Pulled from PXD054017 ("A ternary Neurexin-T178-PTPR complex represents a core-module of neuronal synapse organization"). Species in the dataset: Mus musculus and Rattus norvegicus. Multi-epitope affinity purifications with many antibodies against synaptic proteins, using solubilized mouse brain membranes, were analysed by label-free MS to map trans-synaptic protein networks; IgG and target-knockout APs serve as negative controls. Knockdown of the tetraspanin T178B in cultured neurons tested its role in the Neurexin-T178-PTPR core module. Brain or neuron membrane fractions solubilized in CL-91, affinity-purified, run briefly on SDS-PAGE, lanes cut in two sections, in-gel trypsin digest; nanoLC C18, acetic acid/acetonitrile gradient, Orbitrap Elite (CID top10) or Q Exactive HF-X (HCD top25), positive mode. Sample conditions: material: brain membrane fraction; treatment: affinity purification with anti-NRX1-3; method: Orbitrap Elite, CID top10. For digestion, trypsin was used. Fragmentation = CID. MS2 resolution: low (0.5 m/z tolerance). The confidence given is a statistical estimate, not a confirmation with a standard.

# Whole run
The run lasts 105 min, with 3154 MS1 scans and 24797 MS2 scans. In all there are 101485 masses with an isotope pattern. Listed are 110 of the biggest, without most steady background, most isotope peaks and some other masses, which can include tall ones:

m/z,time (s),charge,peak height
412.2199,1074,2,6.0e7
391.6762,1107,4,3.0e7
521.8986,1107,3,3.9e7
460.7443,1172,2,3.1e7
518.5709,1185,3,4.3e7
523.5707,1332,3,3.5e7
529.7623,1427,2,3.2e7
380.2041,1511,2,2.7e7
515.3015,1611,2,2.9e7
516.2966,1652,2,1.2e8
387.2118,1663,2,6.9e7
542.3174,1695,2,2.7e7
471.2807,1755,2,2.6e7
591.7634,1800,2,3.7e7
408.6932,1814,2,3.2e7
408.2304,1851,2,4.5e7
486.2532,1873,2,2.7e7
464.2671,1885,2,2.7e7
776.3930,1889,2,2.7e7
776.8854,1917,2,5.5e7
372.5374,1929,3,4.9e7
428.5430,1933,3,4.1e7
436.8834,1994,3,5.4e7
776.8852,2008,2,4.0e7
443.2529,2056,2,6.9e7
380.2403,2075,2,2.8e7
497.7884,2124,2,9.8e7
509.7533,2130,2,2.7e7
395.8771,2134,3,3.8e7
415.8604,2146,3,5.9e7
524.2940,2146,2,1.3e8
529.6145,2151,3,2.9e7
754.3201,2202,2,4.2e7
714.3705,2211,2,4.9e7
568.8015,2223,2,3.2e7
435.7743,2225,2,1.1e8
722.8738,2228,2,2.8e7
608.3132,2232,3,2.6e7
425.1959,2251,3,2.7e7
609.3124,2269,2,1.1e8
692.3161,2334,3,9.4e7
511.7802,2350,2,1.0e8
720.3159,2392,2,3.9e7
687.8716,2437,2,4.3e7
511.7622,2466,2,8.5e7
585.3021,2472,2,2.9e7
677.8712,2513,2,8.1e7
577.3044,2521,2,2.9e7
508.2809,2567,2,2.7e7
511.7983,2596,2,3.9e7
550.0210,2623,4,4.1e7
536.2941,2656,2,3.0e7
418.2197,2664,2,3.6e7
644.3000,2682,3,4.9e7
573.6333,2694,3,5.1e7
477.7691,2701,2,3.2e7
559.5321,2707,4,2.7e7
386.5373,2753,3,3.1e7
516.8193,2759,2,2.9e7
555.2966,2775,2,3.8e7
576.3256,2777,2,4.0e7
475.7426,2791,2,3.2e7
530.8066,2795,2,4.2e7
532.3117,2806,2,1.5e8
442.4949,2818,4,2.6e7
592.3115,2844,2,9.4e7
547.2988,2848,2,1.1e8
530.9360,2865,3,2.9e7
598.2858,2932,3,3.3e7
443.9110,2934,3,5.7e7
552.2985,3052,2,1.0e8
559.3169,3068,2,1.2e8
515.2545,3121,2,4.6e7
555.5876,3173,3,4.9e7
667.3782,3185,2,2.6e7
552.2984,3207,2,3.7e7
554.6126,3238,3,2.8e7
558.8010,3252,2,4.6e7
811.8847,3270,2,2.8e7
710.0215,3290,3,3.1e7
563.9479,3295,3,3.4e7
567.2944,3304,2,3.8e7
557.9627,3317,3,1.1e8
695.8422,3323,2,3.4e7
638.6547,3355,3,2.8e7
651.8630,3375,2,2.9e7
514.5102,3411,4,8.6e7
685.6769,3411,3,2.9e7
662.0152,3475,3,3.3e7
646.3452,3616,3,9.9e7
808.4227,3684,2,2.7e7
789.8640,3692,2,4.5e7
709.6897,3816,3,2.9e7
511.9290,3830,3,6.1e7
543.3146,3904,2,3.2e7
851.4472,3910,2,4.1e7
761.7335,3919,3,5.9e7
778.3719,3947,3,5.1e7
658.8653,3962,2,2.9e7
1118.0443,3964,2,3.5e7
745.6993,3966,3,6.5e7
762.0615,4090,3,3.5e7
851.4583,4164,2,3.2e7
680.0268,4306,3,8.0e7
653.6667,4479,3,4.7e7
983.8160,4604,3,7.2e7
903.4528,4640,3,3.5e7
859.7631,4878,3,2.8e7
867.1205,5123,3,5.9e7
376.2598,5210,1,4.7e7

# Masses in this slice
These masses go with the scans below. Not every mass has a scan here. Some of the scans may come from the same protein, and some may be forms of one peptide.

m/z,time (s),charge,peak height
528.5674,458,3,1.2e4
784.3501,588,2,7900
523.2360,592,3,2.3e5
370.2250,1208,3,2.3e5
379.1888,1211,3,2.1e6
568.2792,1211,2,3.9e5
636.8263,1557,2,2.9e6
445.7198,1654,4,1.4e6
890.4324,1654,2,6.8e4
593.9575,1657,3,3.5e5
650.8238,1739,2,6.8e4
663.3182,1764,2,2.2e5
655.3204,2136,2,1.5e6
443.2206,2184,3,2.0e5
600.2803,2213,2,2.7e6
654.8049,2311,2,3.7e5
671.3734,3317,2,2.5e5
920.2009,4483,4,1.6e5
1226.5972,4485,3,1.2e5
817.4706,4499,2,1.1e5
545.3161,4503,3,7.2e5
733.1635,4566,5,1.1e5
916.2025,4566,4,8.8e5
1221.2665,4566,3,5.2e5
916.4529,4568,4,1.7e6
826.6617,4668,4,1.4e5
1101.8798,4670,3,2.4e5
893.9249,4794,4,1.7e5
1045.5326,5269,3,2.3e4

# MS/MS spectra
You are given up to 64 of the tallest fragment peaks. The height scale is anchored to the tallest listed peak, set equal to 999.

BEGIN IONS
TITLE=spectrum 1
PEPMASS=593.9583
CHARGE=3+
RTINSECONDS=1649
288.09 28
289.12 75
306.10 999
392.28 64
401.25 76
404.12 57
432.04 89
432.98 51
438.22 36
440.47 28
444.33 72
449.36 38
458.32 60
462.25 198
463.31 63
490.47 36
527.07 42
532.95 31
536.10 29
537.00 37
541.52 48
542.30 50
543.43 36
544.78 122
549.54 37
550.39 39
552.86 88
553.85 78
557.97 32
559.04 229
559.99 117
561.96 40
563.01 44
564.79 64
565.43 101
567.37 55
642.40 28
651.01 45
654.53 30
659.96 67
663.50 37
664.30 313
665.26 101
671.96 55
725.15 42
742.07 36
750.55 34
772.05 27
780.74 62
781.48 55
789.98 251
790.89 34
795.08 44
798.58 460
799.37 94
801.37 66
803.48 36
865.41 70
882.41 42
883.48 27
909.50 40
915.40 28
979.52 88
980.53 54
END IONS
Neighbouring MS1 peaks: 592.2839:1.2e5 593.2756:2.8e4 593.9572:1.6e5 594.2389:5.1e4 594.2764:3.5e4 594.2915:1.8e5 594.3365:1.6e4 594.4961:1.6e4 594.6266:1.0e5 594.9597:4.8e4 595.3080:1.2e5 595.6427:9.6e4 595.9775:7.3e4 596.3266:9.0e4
Shortlist: {"SPPRPC(cam)GLNHSDSLSR": "near certain, 99%"}
Source protein: Metal transporter CNNM2 (Cnnm2, Q3TWN3)
Labelled peaks:
306.10,y8+++
438.22,b4
458.32,y8++
462.25,y4
463.31,y4 isotope
559.04,b10++
664.30,y6
665.26,y6 isotope
798.58,y14++
801.37,y7
865.41,b8
915.40,y8
979.52,b9
980.53,b9 isotope

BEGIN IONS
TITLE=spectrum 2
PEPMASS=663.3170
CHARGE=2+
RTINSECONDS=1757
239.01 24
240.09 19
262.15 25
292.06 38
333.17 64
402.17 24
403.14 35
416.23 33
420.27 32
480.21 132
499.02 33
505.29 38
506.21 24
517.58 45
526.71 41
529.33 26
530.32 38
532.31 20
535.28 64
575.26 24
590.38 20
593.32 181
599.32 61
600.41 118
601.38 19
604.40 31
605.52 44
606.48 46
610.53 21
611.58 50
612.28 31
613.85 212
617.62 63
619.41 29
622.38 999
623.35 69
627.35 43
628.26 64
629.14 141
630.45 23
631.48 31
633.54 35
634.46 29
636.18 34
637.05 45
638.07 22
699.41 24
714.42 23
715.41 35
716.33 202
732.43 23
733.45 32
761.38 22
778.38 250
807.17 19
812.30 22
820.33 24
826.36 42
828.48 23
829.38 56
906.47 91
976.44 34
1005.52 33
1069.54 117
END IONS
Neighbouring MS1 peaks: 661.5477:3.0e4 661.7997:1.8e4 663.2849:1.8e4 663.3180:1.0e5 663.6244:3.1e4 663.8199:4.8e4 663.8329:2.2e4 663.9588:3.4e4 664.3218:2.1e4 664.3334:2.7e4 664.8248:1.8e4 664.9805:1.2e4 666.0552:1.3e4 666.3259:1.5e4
Shortlist: {"QQYQNALM(ox)ASR": "near certain, 99%"}
Source protein: Metal transporter CNNM2 (Cnnm2, Q3TWN3)
Labelled peaks:
262.15,y2
333.17,y3
402.17,b3-H2O
403.14,b3-NH3
420.27,b3
480.21,y4
530.32,b4-H2O
535.28,y9++
575.26,y5-H2O
593.32,y5
599.32,y10++
715.41,b6-H2O
716.33,b6-NH3
733.45,b6
761.38,y7-NH3
778.38,y7
828.48,b7-H2O
829.38,b7-NH3
906.47,y8
976.44,b8-NH3
1069.54,y9

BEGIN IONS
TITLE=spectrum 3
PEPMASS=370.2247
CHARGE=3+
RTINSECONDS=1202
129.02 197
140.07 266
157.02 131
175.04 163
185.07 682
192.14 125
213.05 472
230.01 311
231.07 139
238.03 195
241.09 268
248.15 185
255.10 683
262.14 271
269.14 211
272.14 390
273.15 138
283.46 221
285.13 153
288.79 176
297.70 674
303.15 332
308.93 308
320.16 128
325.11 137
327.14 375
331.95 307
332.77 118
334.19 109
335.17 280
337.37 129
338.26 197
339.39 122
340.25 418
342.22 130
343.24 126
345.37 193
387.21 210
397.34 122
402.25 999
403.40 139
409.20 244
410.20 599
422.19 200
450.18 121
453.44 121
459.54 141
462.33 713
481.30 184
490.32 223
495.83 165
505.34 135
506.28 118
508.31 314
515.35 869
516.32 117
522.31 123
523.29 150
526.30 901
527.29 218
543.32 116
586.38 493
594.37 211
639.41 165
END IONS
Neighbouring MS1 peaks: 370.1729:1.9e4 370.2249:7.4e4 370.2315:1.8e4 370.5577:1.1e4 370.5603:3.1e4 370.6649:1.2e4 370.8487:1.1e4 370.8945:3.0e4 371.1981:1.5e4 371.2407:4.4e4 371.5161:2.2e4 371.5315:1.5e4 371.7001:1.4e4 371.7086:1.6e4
Shortlist: {"GKSHLAIVQR": "near certain, 99%"}
Source protein: Metal transporter CNNM2 (Cnnm2, Q3TWN3) (or a close relative)
Labelled peaks:
175.04,y1
262.14,b5++
297.70,b6++
303.15,y2
402.25,y3
403.40,y3 isotope
410.20,b4
462.33,y8++
505.34,b5-H2O
515.35,y4
516.32,y4 isotope
523.29,b5
526.30,y9++
586.38,y5
594.37,b6

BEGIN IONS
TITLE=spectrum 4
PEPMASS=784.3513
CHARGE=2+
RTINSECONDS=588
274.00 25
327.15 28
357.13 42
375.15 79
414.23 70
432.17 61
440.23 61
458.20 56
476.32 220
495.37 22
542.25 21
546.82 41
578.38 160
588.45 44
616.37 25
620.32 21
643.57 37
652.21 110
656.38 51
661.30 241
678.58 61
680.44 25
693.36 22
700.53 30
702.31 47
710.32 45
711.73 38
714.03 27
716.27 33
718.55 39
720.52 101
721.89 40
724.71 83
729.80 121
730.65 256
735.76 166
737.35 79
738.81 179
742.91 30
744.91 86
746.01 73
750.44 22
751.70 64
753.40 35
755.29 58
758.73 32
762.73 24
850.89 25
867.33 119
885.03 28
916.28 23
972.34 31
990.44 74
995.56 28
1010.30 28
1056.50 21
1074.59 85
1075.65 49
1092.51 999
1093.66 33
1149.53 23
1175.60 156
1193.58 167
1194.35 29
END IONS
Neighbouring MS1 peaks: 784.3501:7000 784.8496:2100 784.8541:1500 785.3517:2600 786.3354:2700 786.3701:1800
Shortlist: {"MDKTPQSSDSENTK": "near certain, 99%"}
Source protein: Metal transporter CNNM2 (Cnnm2, Q3TWN3)
Labelled peaks:
357.13,b3-H2O
375.15,b3
458.20,b4-H2O
476.32,b4
578.38,y5
693.36,y6
867.33,y8
972.34,b9-H2O
990.44,b9
995.56,y9
1074.59,y10-H2O
1075.65,y10-H2O isotope
1092.51,y10
1093.66,y10 isotope
1175.60,y11-H2O
1193.58,y11

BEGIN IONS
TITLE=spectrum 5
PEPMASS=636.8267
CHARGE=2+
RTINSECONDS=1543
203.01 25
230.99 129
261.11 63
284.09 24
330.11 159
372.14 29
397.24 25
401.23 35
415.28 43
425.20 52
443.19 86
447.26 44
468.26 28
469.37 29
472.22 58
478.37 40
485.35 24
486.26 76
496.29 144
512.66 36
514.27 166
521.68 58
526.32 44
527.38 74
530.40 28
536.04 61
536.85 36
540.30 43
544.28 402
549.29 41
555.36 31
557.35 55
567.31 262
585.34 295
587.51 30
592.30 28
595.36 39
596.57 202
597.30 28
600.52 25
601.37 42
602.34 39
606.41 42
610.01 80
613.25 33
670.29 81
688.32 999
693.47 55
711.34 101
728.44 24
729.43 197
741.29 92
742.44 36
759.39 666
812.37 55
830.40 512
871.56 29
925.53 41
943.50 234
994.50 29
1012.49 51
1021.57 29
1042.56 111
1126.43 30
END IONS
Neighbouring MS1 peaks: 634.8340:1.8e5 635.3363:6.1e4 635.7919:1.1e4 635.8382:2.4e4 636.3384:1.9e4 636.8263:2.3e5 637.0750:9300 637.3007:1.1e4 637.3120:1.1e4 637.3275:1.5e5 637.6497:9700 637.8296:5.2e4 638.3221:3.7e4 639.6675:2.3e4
Shortlist: {"TEVLAAGSPGENK": "near certain, 99%"}
Source protein: Metal transporter CNNM2 (Cnnm2, Q3TWN3)
Labelled peaks:
203.01,a2
230.99,b2
261.11,y2
330.11,b3
415.28,a4
425.20,b4-H2O
443.19,b4
447.26,y4
472.22,y10++
486.26,a5
496.29,b5-H2O
514.27,b5
526.32,y5-H2O
544.28,y5
557.35,a6
567.31,b6-H2O
585.34,b6
613.25,y6-H2O
670.29,y7-H2O
688.32,y7
711.34,b8-H2O
729.43,b8
741.29,y8-H2O
759.39,y8
812.37,y9-H2O
830.40,y9
925.53,y10-H2O
943.50,y10
994.50,b11-H2O
1012.49,b11
1042.56,y11

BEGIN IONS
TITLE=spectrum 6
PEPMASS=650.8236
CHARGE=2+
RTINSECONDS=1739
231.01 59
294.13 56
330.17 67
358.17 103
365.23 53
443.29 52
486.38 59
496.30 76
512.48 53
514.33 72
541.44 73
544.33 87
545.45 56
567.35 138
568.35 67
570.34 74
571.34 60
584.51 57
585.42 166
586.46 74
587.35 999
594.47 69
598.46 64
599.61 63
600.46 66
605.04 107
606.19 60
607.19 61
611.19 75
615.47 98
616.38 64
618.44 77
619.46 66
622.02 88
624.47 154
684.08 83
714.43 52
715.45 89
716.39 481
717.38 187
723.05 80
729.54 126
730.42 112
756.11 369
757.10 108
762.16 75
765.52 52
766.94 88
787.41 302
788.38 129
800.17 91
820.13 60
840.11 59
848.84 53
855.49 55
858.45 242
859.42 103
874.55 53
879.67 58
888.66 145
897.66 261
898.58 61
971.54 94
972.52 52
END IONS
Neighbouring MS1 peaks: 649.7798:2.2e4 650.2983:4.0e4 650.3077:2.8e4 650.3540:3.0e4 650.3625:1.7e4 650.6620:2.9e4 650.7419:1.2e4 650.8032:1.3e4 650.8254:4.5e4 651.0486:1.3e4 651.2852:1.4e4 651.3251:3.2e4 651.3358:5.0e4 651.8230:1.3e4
Against scan 5, this peptide measures about 27.99 Da heavier. Shared peaks include that scan's b3, b4, b5, b6 and y5. Moved by the same mass: scan 5's y7 to 716.39, y8 to 787.41, y9 to 858.45, y10 to 971.54.
Shortlist: {"TEVLAAGS(fo)PGENK": "very likely, 85%", "something unlisted": "long shot, 15%"}
Source protein: Metal transporter CNNM2 (Cnnm2, Q3TWN3)
Labelled peaks:
330.17,b3
443.29,b4
496.30,b5-H2O
514.33,b5
544.33,y5
567.35,b6-H2O
568.35,b6-H2O isotope
585.42,b6
586.46,b6 isotope
600.46,y12++
624.47,b7-H2O
716.39,y7
717.38,y7 isotope
787.41,y8
788.38,y8 isotope
858.45,y9
859.42,y9 isotope
971.54,y10
972.52,y10 isotope

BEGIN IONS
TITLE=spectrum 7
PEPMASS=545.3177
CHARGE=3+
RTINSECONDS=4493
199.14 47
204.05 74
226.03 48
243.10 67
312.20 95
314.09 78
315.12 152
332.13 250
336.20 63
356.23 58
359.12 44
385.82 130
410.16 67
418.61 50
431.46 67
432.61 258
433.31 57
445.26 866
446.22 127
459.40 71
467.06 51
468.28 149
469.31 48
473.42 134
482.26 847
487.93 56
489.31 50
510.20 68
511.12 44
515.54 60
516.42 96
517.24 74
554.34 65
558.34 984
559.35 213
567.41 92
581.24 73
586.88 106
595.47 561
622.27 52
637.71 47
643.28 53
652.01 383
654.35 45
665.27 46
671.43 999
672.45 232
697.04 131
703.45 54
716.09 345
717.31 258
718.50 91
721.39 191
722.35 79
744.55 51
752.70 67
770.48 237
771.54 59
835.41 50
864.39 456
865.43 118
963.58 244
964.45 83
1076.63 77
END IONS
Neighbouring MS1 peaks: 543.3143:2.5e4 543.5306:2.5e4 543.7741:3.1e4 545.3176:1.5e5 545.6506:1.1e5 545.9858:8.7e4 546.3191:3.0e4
Shortlist: {"NKPVDYFVLILQGK": "near certain, 99%"}
Source protein: Metal transporter CNNM2 (Cnnm2, Q3TWN3)
Labelled peaks:
204.05,y2
243.10,b2
312.20,a3
315.12,y3-NH3
332.13,y3
336.20,y6++
359.12,b6++
385.82,y7++
432.61,b7++
445.26,y4
446.22,y4 isotope
459.40,y8++
473.42,b8-H2O++
482.26,b8++
554.34,b5
558.34,y5
559.35,y5 isotope
595.47,b10++
652.01,b11++
654.35,y6-NH3
671.43,y6
672.45,y6 isotope
716.09,b12++
744.55,b13++
770.48,y7
771.54,y7 isotope
864.39,b7
865.43,b7 isotope
963.58,b8
964.45,b8 isotope
1076.63,b9

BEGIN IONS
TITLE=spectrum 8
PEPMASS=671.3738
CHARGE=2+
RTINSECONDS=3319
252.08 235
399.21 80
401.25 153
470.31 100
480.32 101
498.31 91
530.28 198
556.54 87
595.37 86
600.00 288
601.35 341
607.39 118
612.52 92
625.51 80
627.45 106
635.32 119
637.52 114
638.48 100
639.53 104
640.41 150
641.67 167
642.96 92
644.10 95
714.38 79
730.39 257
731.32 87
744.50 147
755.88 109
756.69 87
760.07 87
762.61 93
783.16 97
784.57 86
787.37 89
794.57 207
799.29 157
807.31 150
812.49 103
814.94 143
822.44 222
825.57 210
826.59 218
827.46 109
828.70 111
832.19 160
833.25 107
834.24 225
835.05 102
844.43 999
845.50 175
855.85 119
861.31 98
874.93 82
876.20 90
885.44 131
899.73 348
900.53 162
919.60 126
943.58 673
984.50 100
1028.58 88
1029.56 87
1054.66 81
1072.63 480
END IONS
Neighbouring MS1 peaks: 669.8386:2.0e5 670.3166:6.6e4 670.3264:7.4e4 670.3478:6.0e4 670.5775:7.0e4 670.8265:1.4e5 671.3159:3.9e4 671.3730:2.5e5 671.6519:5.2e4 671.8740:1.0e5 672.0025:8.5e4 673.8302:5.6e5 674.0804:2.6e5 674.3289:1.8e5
Shortlist: {"(fo)-KLEVNEAELLR": "toss-up, 40%", "K(fo)LEVNEAELLR": "toss-up, 40%", "something unlisted": "long shot, 20%"}
Source protein: Caveolae-associated protein 1 (Cavin1, O54724), if the peptide is right
Labelled peaks under the best match:
252.08,b2-H2O
399.21,b3
401.25,y3
470.31,a4
480.32,b4-H2O
498.31,b4
530.28,y4
601.35,y5
730.39,y6
731.32,y6 isotope
812.49,b7
844.43,y7
845.50,y7 isotope
943.58,y8
1072.63,y9

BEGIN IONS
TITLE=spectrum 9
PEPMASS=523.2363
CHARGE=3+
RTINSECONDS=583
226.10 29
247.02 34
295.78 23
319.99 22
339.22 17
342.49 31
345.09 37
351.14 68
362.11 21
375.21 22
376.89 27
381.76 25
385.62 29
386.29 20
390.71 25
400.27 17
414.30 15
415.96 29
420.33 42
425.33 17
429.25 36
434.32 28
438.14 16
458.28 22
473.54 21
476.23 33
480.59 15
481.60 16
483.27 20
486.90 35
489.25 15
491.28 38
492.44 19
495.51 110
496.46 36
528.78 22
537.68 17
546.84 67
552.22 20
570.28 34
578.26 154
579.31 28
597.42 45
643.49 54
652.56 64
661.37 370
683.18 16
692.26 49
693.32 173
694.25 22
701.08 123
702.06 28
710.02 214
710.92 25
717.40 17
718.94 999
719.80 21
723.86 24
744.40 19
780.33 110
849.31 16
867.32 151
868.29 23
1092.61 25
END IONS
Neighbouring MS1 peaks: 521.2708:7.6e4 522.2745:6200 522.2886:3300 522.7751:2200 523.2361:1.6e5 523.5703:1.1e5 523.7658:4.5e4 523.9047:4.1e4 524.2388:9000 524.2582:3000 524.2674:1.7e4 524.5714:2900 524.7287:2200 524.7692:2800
Same neutral mass as scan 4, in a different charge state and at about the same time. The peaks in common include scan 4's b3, b4, y5, y6, y8 and y10.
Shortlist: {"MDKTPQSSDSENTK": "near certain, 99%"}
Source protein: Metal transporter CNNM2 (Cnnm2, Q3TWN3)
Labelled peaks:
247.02,b2
351.14,b6++
362.11,y3
375.21,b3
390.71,y7++
434.32,y8++
458.28,b4-H2O
476.23,b4
491.28,y4
495.51,b9++
546.84,y10++
578.26,y5
579.31,y5 isotope
597.42,y11++
661.37,y12++
693.32,y6
694.25,y6 isotope
710.02,y13-H2O++
718.94,y13++
780.33,y7
867.32,y8
868.29,y8 isotope
1092.61,y10

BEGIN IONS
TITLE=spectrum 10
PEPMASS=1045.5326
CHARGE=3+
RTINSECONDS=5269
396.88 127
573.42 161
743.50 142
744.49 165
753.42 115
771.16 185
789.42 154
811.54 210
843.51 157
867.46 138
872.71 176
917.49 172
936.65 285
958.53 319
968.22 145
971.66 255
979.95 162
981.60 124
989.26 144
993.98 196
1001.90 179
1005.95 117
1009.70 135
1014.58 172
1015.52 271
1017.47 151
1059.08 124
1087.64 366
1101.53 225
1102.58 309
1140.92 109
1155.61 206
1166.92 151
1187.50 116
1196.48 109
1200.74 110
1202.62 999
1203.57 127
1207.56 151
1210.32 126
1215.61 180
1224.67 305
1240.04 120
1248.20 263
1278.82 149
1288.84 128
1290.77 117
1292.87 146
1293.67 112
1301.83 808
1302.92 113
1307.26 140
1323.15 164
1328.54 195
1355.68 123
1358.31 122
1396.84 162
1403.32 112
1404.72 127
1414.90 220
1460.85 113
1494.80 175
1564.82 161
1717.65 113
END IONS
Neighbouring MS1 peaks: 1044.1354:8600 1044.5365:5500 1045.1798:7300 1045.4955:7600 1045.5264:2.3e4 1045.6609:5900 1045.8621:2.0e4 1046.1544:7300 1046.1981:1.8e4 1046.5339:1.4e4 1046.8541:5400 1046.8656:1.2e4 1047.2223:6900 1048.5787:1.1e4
Shortlist: {"VN(deam)NEGEGDPFYEVLGIVTLEDVIEEIIK": "toss-up, 50%", "VNN(deam)EGEGDPFYEVLGIVTLEDVIEEIIK": "long shot, 30%", "something unlisted": "long shot, 20%"}
Source protein: Metal transporter CNNM2 (Cnnm2, Q3TWN3) (or a close relative), if the peptide is right
Labelled peaks under the best match:
744.49,y6
811.54,b15++
843.51,y7
917.49,b17++
958.53,y8
968.22,b18++
1015.52,b19-H2O++
1087.64,y9
1102.58,y19-H2O++
1196.48,b22++
1200.74,y10
1301.83,y11
1302.92,y11 isotope
1460.85,y26++
1494.80,b27++
1564.82,b14

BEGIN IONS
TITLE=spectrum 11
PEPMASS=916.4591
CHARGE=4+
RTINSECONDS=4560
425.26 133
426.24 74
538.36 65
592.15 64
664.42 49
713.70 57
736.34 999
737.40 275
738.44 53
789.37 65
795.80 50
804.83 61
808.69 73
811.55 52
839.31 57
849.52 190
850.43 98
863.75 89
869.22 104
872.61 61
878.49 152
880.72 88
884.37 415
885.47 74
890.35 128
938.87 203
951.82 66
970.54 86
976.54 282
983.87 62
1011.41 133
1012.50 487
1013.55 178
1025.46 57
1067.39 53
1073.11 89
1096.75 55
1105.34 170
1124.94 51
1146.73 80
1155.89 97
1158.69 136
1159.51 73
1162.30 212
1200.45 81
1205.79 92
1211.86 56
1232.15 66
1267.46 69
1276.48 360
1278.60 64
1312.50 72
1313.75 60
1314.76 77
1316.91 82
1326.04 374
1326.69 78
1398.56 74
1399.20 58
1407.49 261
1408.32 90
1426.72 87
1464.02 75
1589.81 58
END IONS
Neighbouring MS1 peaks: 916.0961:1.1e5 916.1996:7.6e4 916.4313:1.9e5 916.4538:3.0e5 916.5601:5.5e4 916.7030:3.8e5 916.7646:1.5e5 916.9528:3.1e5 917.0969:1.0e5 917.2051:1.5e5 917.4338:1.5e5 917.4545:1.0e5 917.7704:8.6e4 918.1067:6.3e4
Shortlist: {"SDRIDAMTPTLGSSNN(deam)QLSSSFLQVYIPDYSVR": "long shot, 25%", "SDRIDAMTPTLGSSN(deam)NQLSSSFLQVYIPDYSVR": "long shot, 25%", "SDRIDAMTPTLGSSNNQLSSSFLQVYIPDYSVR at M+1": "long shot, 25%", "SDRIDAMTPTLGSSNNQ(deam)LSSSFLQVYIPDYSVR": "long shot, 5%"}
Source protein: Metal transporter CNNM2 (Cnnm2, Q3TWN3)
Labelled peaks under the best match:
425.26,y7++
736.34,y6
737.40,y6 isotope
789.37,b7
849.52,y7
850.43,y7 isotope
890.35,b8
951.82,b18++
970.54,b9-NH3
1012.50,y8
1013.55,y8 isotope
1155.89,b22++
1276.48,b24++
1326.04,b25++
1407.49,b26++

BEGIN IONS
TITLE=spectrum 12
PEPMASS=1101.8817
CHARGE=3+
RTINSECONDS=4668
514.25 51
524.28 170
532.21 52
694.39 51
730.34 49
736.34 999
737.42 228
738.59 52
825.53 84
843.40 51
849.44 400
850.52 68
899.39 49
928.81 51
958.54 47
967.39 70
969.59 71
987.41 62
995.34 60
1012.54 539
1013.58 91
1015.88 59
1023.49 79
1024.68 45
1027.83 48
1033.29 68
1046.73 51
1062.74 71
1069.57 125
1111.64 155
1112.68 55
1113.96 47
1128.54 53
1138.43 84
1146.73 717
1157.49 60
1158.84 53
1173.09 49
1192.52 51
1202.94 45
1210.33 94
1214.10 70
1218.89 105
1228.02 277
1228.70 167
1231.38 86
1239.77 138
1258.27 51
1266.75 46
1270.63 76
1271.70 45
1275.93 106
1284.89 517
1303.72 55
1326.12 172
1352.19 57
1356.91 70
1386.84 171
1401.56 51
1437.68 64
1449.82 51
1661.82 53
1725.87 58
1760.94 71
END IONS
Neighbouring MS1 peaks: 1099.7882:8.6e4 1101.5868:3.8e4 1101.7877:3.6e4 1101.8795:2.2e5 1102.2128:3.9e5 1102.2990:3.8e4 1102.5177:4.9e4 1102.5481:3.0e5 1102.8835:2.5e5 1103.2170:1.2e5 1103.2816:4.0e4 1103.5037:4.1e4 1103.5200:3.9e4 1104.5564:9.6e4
Shortlist: {"IDAMTPTLGSSNNQLSSSFLQVYIPDYSVR": "very likely, 90%"}
Source protein: Metal transporter CNNM2 (Cnnm2, Q3TWN3)
Labelled peaks:
514.25,b5-H2O
524.28,y4
532.21,b5
730.34,b7
736.34,y6
737.42,y6 isotope
825.53,b8-H2O
843.40,b8
849.44,y7
987.41,b10
1012.54,y8
1013.58,y8 isotope
1111.64,y9
1112.68,y9 isotope
1146.73,b22++
1228.02,b23++
1231.38,y22++
1239.77,y10
1275.93,b24-H2O++
1284.89,b24++
1386.84,y25++
1760.94,y15

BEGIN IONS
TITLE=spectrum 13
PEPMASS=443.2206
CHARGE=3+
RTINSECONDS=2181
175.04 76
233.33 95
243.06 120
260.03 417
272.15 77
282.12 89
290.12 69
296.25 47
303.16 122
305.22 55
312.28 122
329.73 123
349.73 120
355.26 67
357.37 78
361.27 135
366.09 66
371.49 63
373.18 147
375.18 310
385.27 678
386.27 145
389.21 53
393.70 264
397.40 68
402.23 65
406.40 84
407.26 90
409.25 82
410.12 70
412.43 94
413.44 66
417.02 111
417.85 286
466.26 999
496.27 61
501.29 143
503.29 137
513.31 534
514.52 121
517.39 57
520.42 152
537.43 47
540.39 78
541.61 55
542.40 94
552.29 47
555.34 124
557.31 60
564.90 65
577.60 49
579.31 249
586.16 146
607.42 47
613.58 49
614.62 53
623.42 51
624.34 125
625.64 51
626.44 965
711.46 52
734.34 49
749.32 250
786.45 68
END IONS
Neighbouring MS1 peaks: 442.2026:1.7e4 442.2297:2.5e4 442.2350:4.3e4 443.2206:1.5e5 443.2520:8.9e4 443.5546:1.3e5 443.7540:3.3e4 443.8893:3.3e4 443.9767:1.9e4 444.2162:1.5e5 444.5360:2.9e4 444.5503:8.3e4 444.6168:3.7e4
Shortlist: {"KAPEC(cam)YLYQR": "near certain, 99%"}
Source protein: Metal transporter CNNM2 (Cnnm2, Q3TWN3)
Labelled peaks:
175.04,y1
290.12,y4++
303.16,y2
375.18,b6++
409.25,b4-NH3
466.26,y3
513.31,b8++
564.90,y8++
579.31,y4
586.16,b5
749.32,b6

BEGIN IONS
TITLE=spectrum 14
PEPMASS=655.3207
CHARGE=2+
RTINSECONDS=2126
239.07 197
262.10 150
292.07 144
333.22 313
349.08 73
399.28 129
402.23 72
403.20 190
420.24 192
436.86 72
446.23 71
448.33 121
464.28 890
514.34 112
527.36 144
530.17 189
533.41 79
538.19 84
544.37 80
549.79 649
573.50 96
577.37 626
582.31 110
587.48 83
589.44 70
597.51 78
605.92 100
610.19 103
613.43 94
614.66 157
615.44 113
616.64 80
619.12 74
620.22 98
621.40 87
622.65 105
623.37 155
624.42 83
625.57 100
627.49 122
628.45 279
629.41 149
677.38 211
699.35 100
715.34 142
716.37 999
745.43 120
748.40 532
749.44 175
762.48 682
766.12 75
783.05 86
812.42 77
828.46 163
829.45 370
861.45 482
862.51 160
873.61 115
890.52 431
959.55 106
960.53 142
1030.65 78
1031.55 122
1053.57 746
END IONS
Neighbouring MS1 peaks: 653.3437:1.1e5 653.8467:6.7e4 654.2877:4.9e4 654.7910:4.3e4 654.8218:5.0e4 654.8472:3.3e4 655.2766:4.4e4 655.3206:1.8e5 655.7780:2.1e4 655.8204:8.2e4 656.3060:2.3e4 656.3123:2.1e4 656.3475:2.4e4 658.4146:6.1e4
Relative to scan 2, this peptide measures about 15.99 Da lighter. The peaks in common include that scan's b3, y2 and y3. Moved by the same mass: scan 2's y4 to 464.28, y5 to 577.37, y7 to 762.48, y8 to 890.52, y9 to 1053.57.
Shortlist: {"QQYQNALMASR": "near certain, 99%"}
Source protein: Metal transporter CNNM2 (Cnnm2, Q3TWN3)
Labelled peaks:
239.07,b2-H2O
262.10,y2
333.22,y3
402.23,b3-H2O
403.20,b3-NH3
420.24,b3
436.86,y8-H2O++
446.23,y4-H2O
464.28,y4
527.36,y9++
577.37,y5
715.34,b6-H2O
716.37,b6-NH3
745.43,y7-NH3
762.48,y7
828.46,b7-H2O
829.45,b7-NH3
890.52,y8
959.55,b8-H2O
960.53,b8-NH3
1030.65,b9-H2O
1031.55,b9-NH3
1053.57,y9

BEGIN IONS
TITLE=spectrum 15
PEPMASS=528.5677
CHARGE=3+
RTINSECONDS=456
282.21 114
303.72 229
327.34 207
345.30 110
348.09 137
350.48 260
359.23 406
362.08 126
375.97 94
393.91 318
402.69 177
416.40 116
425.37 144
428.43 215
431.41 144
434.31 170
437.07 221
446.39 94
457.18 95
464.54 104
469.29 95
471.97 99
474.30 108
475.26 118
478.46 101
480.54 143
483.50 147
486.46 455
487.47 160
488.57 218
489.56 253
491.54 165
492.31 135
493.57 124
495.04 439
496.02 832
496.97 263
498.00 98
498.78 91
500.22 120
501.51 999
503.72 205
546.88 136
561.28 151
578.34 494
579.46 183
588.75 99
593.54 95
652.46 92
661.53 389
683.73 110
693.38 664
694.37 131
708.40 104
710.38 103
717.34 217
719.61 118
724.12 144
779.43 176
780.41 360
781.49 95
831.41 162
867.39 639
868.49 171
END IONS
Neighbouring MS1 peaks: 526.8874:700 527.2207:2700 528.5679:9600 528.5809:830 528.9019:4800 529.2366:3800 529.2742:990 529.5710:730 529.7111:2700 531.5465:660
Compared with scan 4, the neutral mass is about 15.99 Da heavier. Shared peaks include that scan's y5, y6 and y8.
Shortlist: {"M(ox)DKTPQSSDSENTK": "near certain, 99%"}
Source protein: Metal transporter CNNM2 (Cnnm2, Q3TWN3)
Labelled peaks:
359.23,b6++
393.91,b7-H2O++
402.69,b7++
434.31,y8++
446.39,b8++
474.30,b4-H2O or y4-NH3
475.26,b4-NH3
503.72,b9++
546.88,y10++
561.28,y5-NH3 or a5
578.34,y5
579.46,y5 isotope
661.53,y12++
693.38,y6
694.37,y6 isotope
717.34,b6
780.41,y7
781.49,y7 isotope
867.39,y8
868.49,y8 isotope

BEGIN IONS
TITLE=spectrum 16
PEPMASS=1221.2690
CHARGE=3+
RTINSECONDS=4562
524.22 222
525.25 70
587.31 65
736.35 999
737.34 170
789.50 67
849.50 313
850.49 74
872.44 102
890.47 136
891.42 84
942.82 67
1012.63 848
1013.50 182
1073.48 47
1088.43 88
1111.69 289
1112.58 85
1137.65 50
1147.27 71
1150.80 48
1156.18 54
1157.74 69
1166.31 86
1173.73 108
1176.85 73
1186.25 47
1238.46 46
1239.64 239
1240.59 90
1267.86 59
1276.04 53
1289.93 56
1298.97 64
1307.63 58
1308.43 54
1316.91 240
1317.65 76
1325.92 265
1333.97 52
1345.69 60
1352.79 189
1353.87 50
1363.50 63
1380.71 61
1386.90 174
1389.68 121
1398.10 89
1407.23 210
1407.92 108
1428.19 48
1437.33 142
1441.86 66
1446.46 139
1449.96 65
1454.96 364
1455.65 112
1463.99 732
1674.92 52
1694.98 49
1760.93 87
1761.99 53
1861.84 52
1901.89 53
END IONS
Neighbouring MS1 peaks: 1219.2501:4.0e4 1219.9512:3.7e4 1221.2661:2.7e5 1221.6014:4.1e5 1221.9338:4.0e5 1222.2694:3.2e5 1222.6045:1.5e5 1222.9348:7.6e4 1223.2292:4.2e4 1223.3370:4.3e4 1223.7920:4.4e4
Against scan 12, the neutral mass is about 358.16 Da heavier. The peaks in common include that scan's y4, y6, y7, y8, y9, y10, y15 and y25++. Moved by the same mass, divided by the ion's charge: scan 12's b5 to 890.47 (b8 here), b7 to 1088.43 (b10 here), b10 to 1345.69 (b13 here), b22++ to 1325.92 (b25++ here), b23++ to 1407.23 (b26++ here).
Shortlist: {"SDRIDAMTPTLGSSNNQLSSSFLQVYIPDYSVR": "very likely, 90%"}
Source protein: Metal transporter CNNM2 (Cnnm2, Q3TWN3)
Labelled peaks:
524.22,y4
525.25,y4 isotope
587.31,b5
736.35,y6
737.34,y6 isotope
789.50,b7
849.50,y7
850.49,y7 isotope
872.44,b8-H2O
890.47,b8
891.42,b8 isotope
1012.63,y8
1013.50,y8 isotope
1088.43,b10
1111.69,y9
1112.58,y9 isotope
1173.73,a11
1239.64,y10
1240.59,y10 isotope
1276.04,b24++
1316.91,b25-H2O++
1325.92,b25++
1345.69,b13
1352.79,y11
1353.87,y11 isotope
1386.90,y25++
1398.10,b26-H2O++
1407.23,b26++
1437.33,y26++
1454.96,b27-H2O++
1463.99,b27++
1694.98,b31++
1760.93,y15
1761.99,y15 isotope
1901.89,b18

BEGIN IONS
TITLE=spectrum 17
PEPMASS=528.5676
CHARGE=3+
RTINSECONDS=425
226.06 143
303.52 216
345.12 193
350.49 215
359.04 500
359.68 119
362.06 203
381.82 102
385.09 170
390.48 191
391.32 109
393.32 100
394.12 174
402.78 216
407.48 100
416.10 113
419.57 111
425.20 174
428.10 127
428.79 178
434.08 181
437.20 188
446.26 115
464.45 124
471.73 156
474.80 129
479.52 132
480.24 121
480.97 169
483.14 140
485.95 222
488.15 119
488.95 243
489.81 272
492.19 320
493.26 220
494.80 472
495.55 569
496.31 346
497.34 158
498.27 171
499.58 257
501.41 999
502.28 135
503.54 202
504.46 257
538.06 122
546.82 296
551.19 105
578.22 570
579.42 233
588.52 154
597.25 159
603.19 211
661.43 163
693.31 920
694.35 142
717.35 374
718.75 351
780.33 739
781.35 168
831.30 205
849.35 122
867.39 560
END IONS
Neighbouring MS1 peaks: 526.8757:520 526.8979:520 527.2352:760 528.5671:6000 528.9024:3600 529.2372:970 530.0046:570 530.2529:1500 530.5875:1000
The same precursor as scan 15. Recurring here: scan 15's b7++, b8++, y5, y6, y7, y8, y10++ and y12++.
Shortlist: {"M(ox)DKTPQSSDSENTK": "near certain, 99%"}
Source protein: Metal transporter CNNM2 (Cnnm2, Q3TWN3)
Labelled peaks:
359.04,b6++
402.78,b7++
446.26,b8++
492.19,b4
494.80,b9-H2O++
498.27,y9++
546.82,y10++
578.22,y5
579.42,y5 isotope
597.25,y11++
661.43,y12++
693.31,y6
694.35,y6 isotope
717.35,b6
718.75,y13++
780.33,y7
781.35,y7 isotope
867.39,y8

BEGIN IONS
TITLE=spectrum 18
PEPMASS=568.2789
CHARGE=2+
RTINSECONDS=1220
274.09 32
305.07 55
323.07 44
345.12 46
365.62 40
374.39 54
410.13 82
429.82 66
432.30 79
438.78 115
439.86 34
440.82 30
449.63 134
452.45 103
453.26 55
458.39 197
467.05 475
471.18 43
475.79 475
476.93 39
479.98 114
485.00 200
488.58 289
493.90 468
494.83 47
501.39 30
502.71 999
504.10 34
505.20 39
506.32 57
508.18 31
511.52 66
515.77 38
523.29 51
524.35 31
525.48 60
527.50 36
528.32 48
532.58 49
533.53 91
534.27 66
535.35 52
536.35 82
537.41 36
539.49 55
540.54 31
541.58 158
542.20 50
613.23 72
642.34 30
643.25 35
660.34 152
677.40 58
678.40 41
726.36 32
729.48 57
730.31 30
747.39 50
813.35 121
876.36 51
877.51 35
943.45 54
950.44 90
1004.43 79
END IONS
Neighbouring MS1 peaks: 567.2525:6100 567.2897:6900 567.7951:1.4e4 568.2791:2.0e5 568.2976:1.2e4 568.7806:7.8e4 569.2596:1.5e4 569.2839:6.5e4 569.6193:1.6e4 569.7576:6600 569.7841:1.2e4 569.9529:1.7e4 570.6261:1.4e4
Shortlist: {"ANHSLHSEGAI": "near certain, 99%"}
Source protein: Metal transporter CNNM2 (Cnnm2, Q3TWN3)
Labelled peaks:
305.07,b3-H2O
323.07,b3
410.13,b4
438.78,b8++
467.05,b9++ or y9-H2O++
475.79,y9++
493.90,b10-H2O++
502.71,b10++
505.20,b5-H2O
523.29,b5
613.23,y6
642.34,b6-H2O
643.25,b6-NH3
660.34,b6
726.36,y7
747.39,b7
813.35,y8
876.36,b8
877.51,b8 isotope
950.44,y9
1004.43,b10

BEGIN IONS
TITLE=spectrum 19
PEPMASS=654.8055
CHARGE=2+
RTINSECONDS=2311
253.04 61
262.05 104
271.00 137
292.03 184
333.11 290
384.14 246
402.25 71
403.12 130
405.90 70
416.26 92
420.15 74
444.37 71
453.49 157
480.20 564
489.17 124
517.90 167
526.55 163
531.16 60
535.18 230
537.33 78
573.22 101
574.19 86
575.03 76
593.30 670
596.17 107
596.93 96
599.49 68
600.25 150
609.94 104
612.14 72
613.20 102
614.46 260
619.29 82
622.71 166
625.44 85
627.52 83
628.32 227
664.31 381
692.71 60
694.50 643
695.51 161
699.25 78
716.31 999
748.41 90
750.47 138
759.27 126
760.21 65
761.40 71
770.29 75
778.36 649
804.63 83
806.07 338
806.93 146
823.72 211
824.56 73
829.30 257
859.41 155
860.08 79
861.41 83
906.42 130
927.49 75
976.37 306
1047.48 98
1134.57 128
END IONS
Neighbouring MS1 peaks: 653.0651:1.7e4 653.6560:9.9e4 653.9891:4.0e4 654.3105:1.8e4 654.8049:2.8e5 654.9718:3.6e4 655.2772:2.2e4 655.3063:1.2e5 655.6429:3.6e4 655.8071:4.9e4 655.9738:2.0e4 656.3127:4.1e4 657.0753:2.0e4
Against scan 2, the neutral mass is about 17.02 Da lighter. Shared peaks include scan 2's y2, y3, y4, y5, y7, y8, y9++ and y10++. Shifted by that mass: that scan's b3 to 403.12, b6 to 716.31.
Shortlist: {"(pyro)-QQYQNALM(ox)ASR": "near certain, 99%"}
Source protein: Metal transporter CNNM2 (Cnnm2, Q3TWN3)
Labelled peaks:
262.05,y2
333.11,y3
403.12,b3
480.20,y4
531.16,b4
535.18,y9++
593.30,y5
599.49,y10++
664.31,y6
699.25,b6-NH3
716.31,b6
761.40,y7-NH3
778.36,y7
829.30,b7
906.42,y8
976.37,b8
1047.48,b9
1134.57,b10

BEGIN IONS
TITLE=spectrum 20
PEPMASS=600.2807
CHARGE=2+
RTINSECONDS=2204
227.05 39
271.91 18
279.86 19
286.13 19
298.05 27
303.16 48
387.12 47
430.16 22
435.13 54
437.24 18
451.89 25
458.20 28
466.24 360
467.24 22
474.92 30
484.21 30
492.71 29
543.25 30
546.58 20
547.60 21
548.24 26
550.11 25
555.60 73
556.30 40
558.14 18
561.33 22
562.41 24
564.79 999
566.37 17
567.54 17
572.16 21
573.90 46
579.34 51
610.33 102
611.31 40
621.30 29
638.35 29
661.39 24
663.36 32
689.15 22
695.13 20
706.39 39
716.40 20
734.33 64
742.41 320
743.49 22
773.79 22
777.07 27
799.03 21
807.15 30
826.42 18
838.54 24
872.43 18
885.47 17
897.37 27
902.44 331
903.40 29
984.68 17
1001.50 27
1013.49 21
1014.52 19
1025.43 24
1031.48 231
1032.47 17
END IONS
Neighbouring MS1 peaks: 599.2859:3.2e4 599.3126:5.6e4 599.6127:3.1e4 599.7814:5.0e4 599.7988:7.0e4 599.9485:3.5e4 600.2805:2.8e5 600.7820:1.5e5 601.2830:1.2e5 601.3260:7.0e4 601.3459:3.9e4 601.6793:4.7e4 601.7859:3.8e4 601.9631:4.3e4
Relative to scan 13, this peptide measures about 128.09 Da lighter. Recurring here: scan 13's y2, y3, y4 and y8++. Shifted by that mass: scan 13's b5 to 458.20 (b4 here), b6 to 621.30 (b5 here).
Shortlist: {"APEC(cam)YLYQR": "near certain, 99%"}
Source protein: Metal transporter CNNM2 (Cnnm2, Q3TWN3)
Labelled peaks:
303.16,y2
430.16,a4
458.20,b4
466.24,y3
467.24,y3 isotope
561.33,y4-H2O
562.41,y4-NH3
564.79,y8++
579.34,y4
621.30,b5
706.39,a6
716.40,b6-H2O
734.33,b6
742.41,y5
743.49,y5 isotope
897.37,b7
902.44,y6
903.40,y6 isotope
1013.49,y7-H2O
1025.43,b8
1031.48,y7
1032.47,y7 isotope

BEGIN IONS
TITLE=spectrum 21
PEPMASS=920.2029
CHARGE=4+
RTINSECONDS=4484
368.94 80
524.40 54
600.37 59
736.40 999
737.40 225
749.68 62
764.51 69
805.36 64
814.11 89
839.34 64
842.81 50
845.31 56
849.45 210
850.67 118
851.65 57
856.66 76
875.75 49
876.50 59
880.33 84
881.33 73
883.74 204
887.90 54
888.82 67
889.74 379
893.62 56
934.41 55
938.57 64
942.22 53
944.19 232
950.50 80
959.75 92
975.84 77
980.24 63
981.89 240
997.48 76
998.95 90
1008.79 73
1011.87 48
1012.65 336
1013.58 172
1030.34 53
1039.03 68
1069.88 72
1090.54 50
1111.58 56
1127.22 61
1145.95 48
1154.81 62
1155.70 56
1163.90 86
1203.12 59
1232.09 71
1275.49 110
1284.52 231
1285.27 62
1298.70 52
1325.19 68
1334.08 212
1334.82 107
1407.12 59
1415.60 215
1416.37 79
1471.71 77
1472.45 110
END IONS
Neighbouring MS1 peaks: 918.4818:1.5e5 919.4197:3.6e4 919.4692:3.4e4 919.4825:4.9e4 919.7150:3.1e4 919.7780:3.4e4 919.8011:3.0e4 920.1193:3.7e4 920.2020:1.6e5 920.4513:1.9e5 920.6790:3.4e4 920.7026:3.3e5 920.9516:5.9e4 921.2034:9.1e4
Relative to scan 16, the neutral mass is about 16.00 Da heavier. Recurring here: that scan's y4, y6, y7, y8 and y9. Moved by the same mass, divided by the ion's charge: that scan's b7 to 805.36, b24++ to 1284.52, b25++ to 1334.08, b26++ to 1415.60, b27++ to 1471.71.
Shortlist: {"SDRIDAM(ox)TPTLGSSNNQLSSSFLQVYIPDYSVR": "very likely, 90%"}
Source protein: Metal transporter CNNM2 (Cnnm2, Q3TWN3)
Labelled peaks:
368.94,y6++
524.40,y4
736.40,y6
737.40,y6 isotope
805.36,b7
849.45,y7
959.75,b18++
1012.65,y8
1013.58,y8 isotope
1111.58,y9
1163.90,b22++
1275.49,b24-H2O++ or b24-NH3++
1284.52,b24++
1334.08,b25++
1334.82,y11-H2O
1415.60,b26++
1471.71,b27++

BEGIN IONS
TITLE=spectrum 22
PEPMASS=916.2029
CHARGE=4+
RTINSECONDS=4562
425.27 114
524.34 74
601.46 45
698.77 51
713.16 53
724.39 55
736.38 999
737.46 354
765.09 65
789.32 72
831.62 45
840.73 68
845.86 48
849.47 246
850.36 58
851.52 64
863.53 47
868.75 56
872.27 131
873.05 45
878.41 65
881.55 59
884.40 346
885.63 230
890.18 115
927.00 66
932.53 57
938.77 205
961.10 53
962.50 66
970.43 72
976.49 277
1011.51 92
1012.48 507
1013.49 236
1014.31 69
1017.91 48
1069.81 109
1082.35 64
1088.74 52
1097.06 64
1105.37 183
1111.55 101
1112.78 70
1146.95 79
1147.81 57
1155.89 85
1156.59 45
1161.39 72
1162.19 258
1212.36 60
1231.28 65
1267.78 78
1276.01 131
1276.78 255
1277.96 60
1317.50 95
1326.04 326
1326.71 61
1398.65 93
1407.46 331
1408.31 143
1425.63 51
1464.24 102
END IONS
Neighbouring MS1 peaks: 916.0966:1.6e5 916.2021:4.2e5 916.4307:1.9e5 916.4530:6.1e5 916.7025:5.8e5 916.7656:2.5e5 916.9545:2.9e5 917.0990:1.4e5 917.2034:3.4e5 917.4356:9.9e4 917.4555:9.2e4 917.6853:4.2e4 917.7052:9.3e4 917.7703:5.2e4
Same neutral mass as scan 16, at another charge and at about the same time. Recurring here: scan 16's b24++, b25++, b26++, y4, y6, y7, y8 and y9.
Shortlist: {"SDRIDAMTPTLGSSNNQLSSSFLQVYIPDYSVR": "very likely, 90%"}
Source protein: Metal transporter CNNM2 (Cnnm2, Q3TWN3)
Labelled peaks:
425.27,y7++
524.34,y4
601.46,b11++
736.38,y6
737.46,y6 isotope
789.32,b7
849.47,y7
850.36,y7 isotope
970.43,b9-NH3
1012.48,y8
1013.49,y8 isotope
1111.55,y9
1155.89,b22++
1231.28,y22++
1276.01,b24++
1326.04,b25++
1398.65,b26-NH3++ or b26-H2O++
1407.46,b26++

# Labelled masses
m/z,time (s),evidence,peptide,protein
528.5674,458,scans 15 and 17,M(ox)DKTPQSSDSENTK,Cnnm2
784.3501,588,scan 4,MDKTPQSSDSENTK,Cnnm2
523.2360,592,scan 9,MDKTPQSSDSENTK,Cnnm2
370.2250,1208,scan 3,GKSHLAIVQR,Cnnm2 (or a close relative)
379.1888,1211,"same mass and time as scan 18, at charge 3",ANHSLHSEGAI,Cnnm2
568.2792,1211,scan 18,ANHSLHSEGAI,Cnnm2
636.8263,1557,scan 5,TEVLAAGSPGENK,Cnnm2
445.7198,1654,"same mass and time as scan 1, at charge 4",SPPRPC(cam)GLNHSDSLSR,Cnnm2
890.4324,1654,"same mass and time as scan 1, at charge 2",SPPRPC(cam)GLNHSDSLSR,Cnnm2
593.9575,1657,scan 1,SPPRPC(cam)GLNHSDSLSR,Cnnm2
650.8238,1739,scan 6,TEVLAAGS(fo)PGENK,Cnnm2
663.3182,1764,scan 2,QQYQNALM(ox)ASR,Cnnm2
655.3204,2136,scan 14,QQYQNALMASR,Cnnm2
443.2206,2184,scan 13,KAPEC(cam)YLYQR,Cnnm2
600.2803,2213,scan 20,APEC(cam)YLYQR,Cnnm2
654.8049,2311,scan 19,(pyro)-QQYQNALM(ox)ASR,Cnnm2
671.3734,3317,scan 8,(fo)-KLEVNEAELLR (only a guess),"Cavin1, if the peptide is right"
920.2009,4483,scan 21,SDRIDAM(ox)TPTLGSSNNQLSSSFLQVYIPDYSVR,Cnnm2
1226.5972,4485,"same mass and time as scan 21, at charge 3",SDRIDAM(ox)TPTLGSSNNQLSSSFLQVYIPDYSVR,Cnnm2
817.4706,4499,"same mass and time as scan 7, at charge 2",NKPVDYFVLILQGK,Cnnm2
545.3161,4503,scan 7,NKPVDYFVLILQGK,Cnnm2
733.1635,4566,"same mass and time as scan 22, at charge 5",SDRIDAMTPTLGSSNNQLSSSFLQVYIPDYSVR,Cnnm2
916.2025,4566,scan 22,SDRIDAMTPTLGSSNNQLSSSFLQVYIPDYSVR,Cnnm2
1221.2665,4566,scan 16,SDRIDAMTPTLGSSNNQLSSSFLQVYIPDYSVR,Cnnm2
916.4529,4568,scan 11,SDRIDAMTPTLGSSNN(deam)QLSSSFLQVYIPDYSVR (uncertain),Cnnm2
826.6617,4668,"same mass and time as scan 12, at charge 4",IDAMTPTLGSSNNQLSSSFLQVYIPDYSVR,Cnnm2
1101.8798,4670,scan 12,IDAMTPTLGSSNNQLSSSFLQVYIPDYSVR,Cnnm2
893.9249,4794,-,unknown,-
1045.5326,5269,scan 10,VN(deam)NEGEGDPFYEVLGIVTLEDVIEEIIK (uncertain),"Cnnm2 (or a close relative), if the peptide is right"

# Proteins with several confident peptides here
- Scans 1, 2, 3, 4, 5, 6, 7, 9, 11, 12, 13, 14, 15, 16, 17, 18, 19, 20, 21 and 22: 11 peptides of Metal transporter CNNM2 (Cnnm2, Q3TWN3). These scans cover residues 541-550, 670-693, 736-797, 810-834 and 865-875 of its 875 residues. 1 of the peptides could also come from a close relative. Scan 10 may belong here too.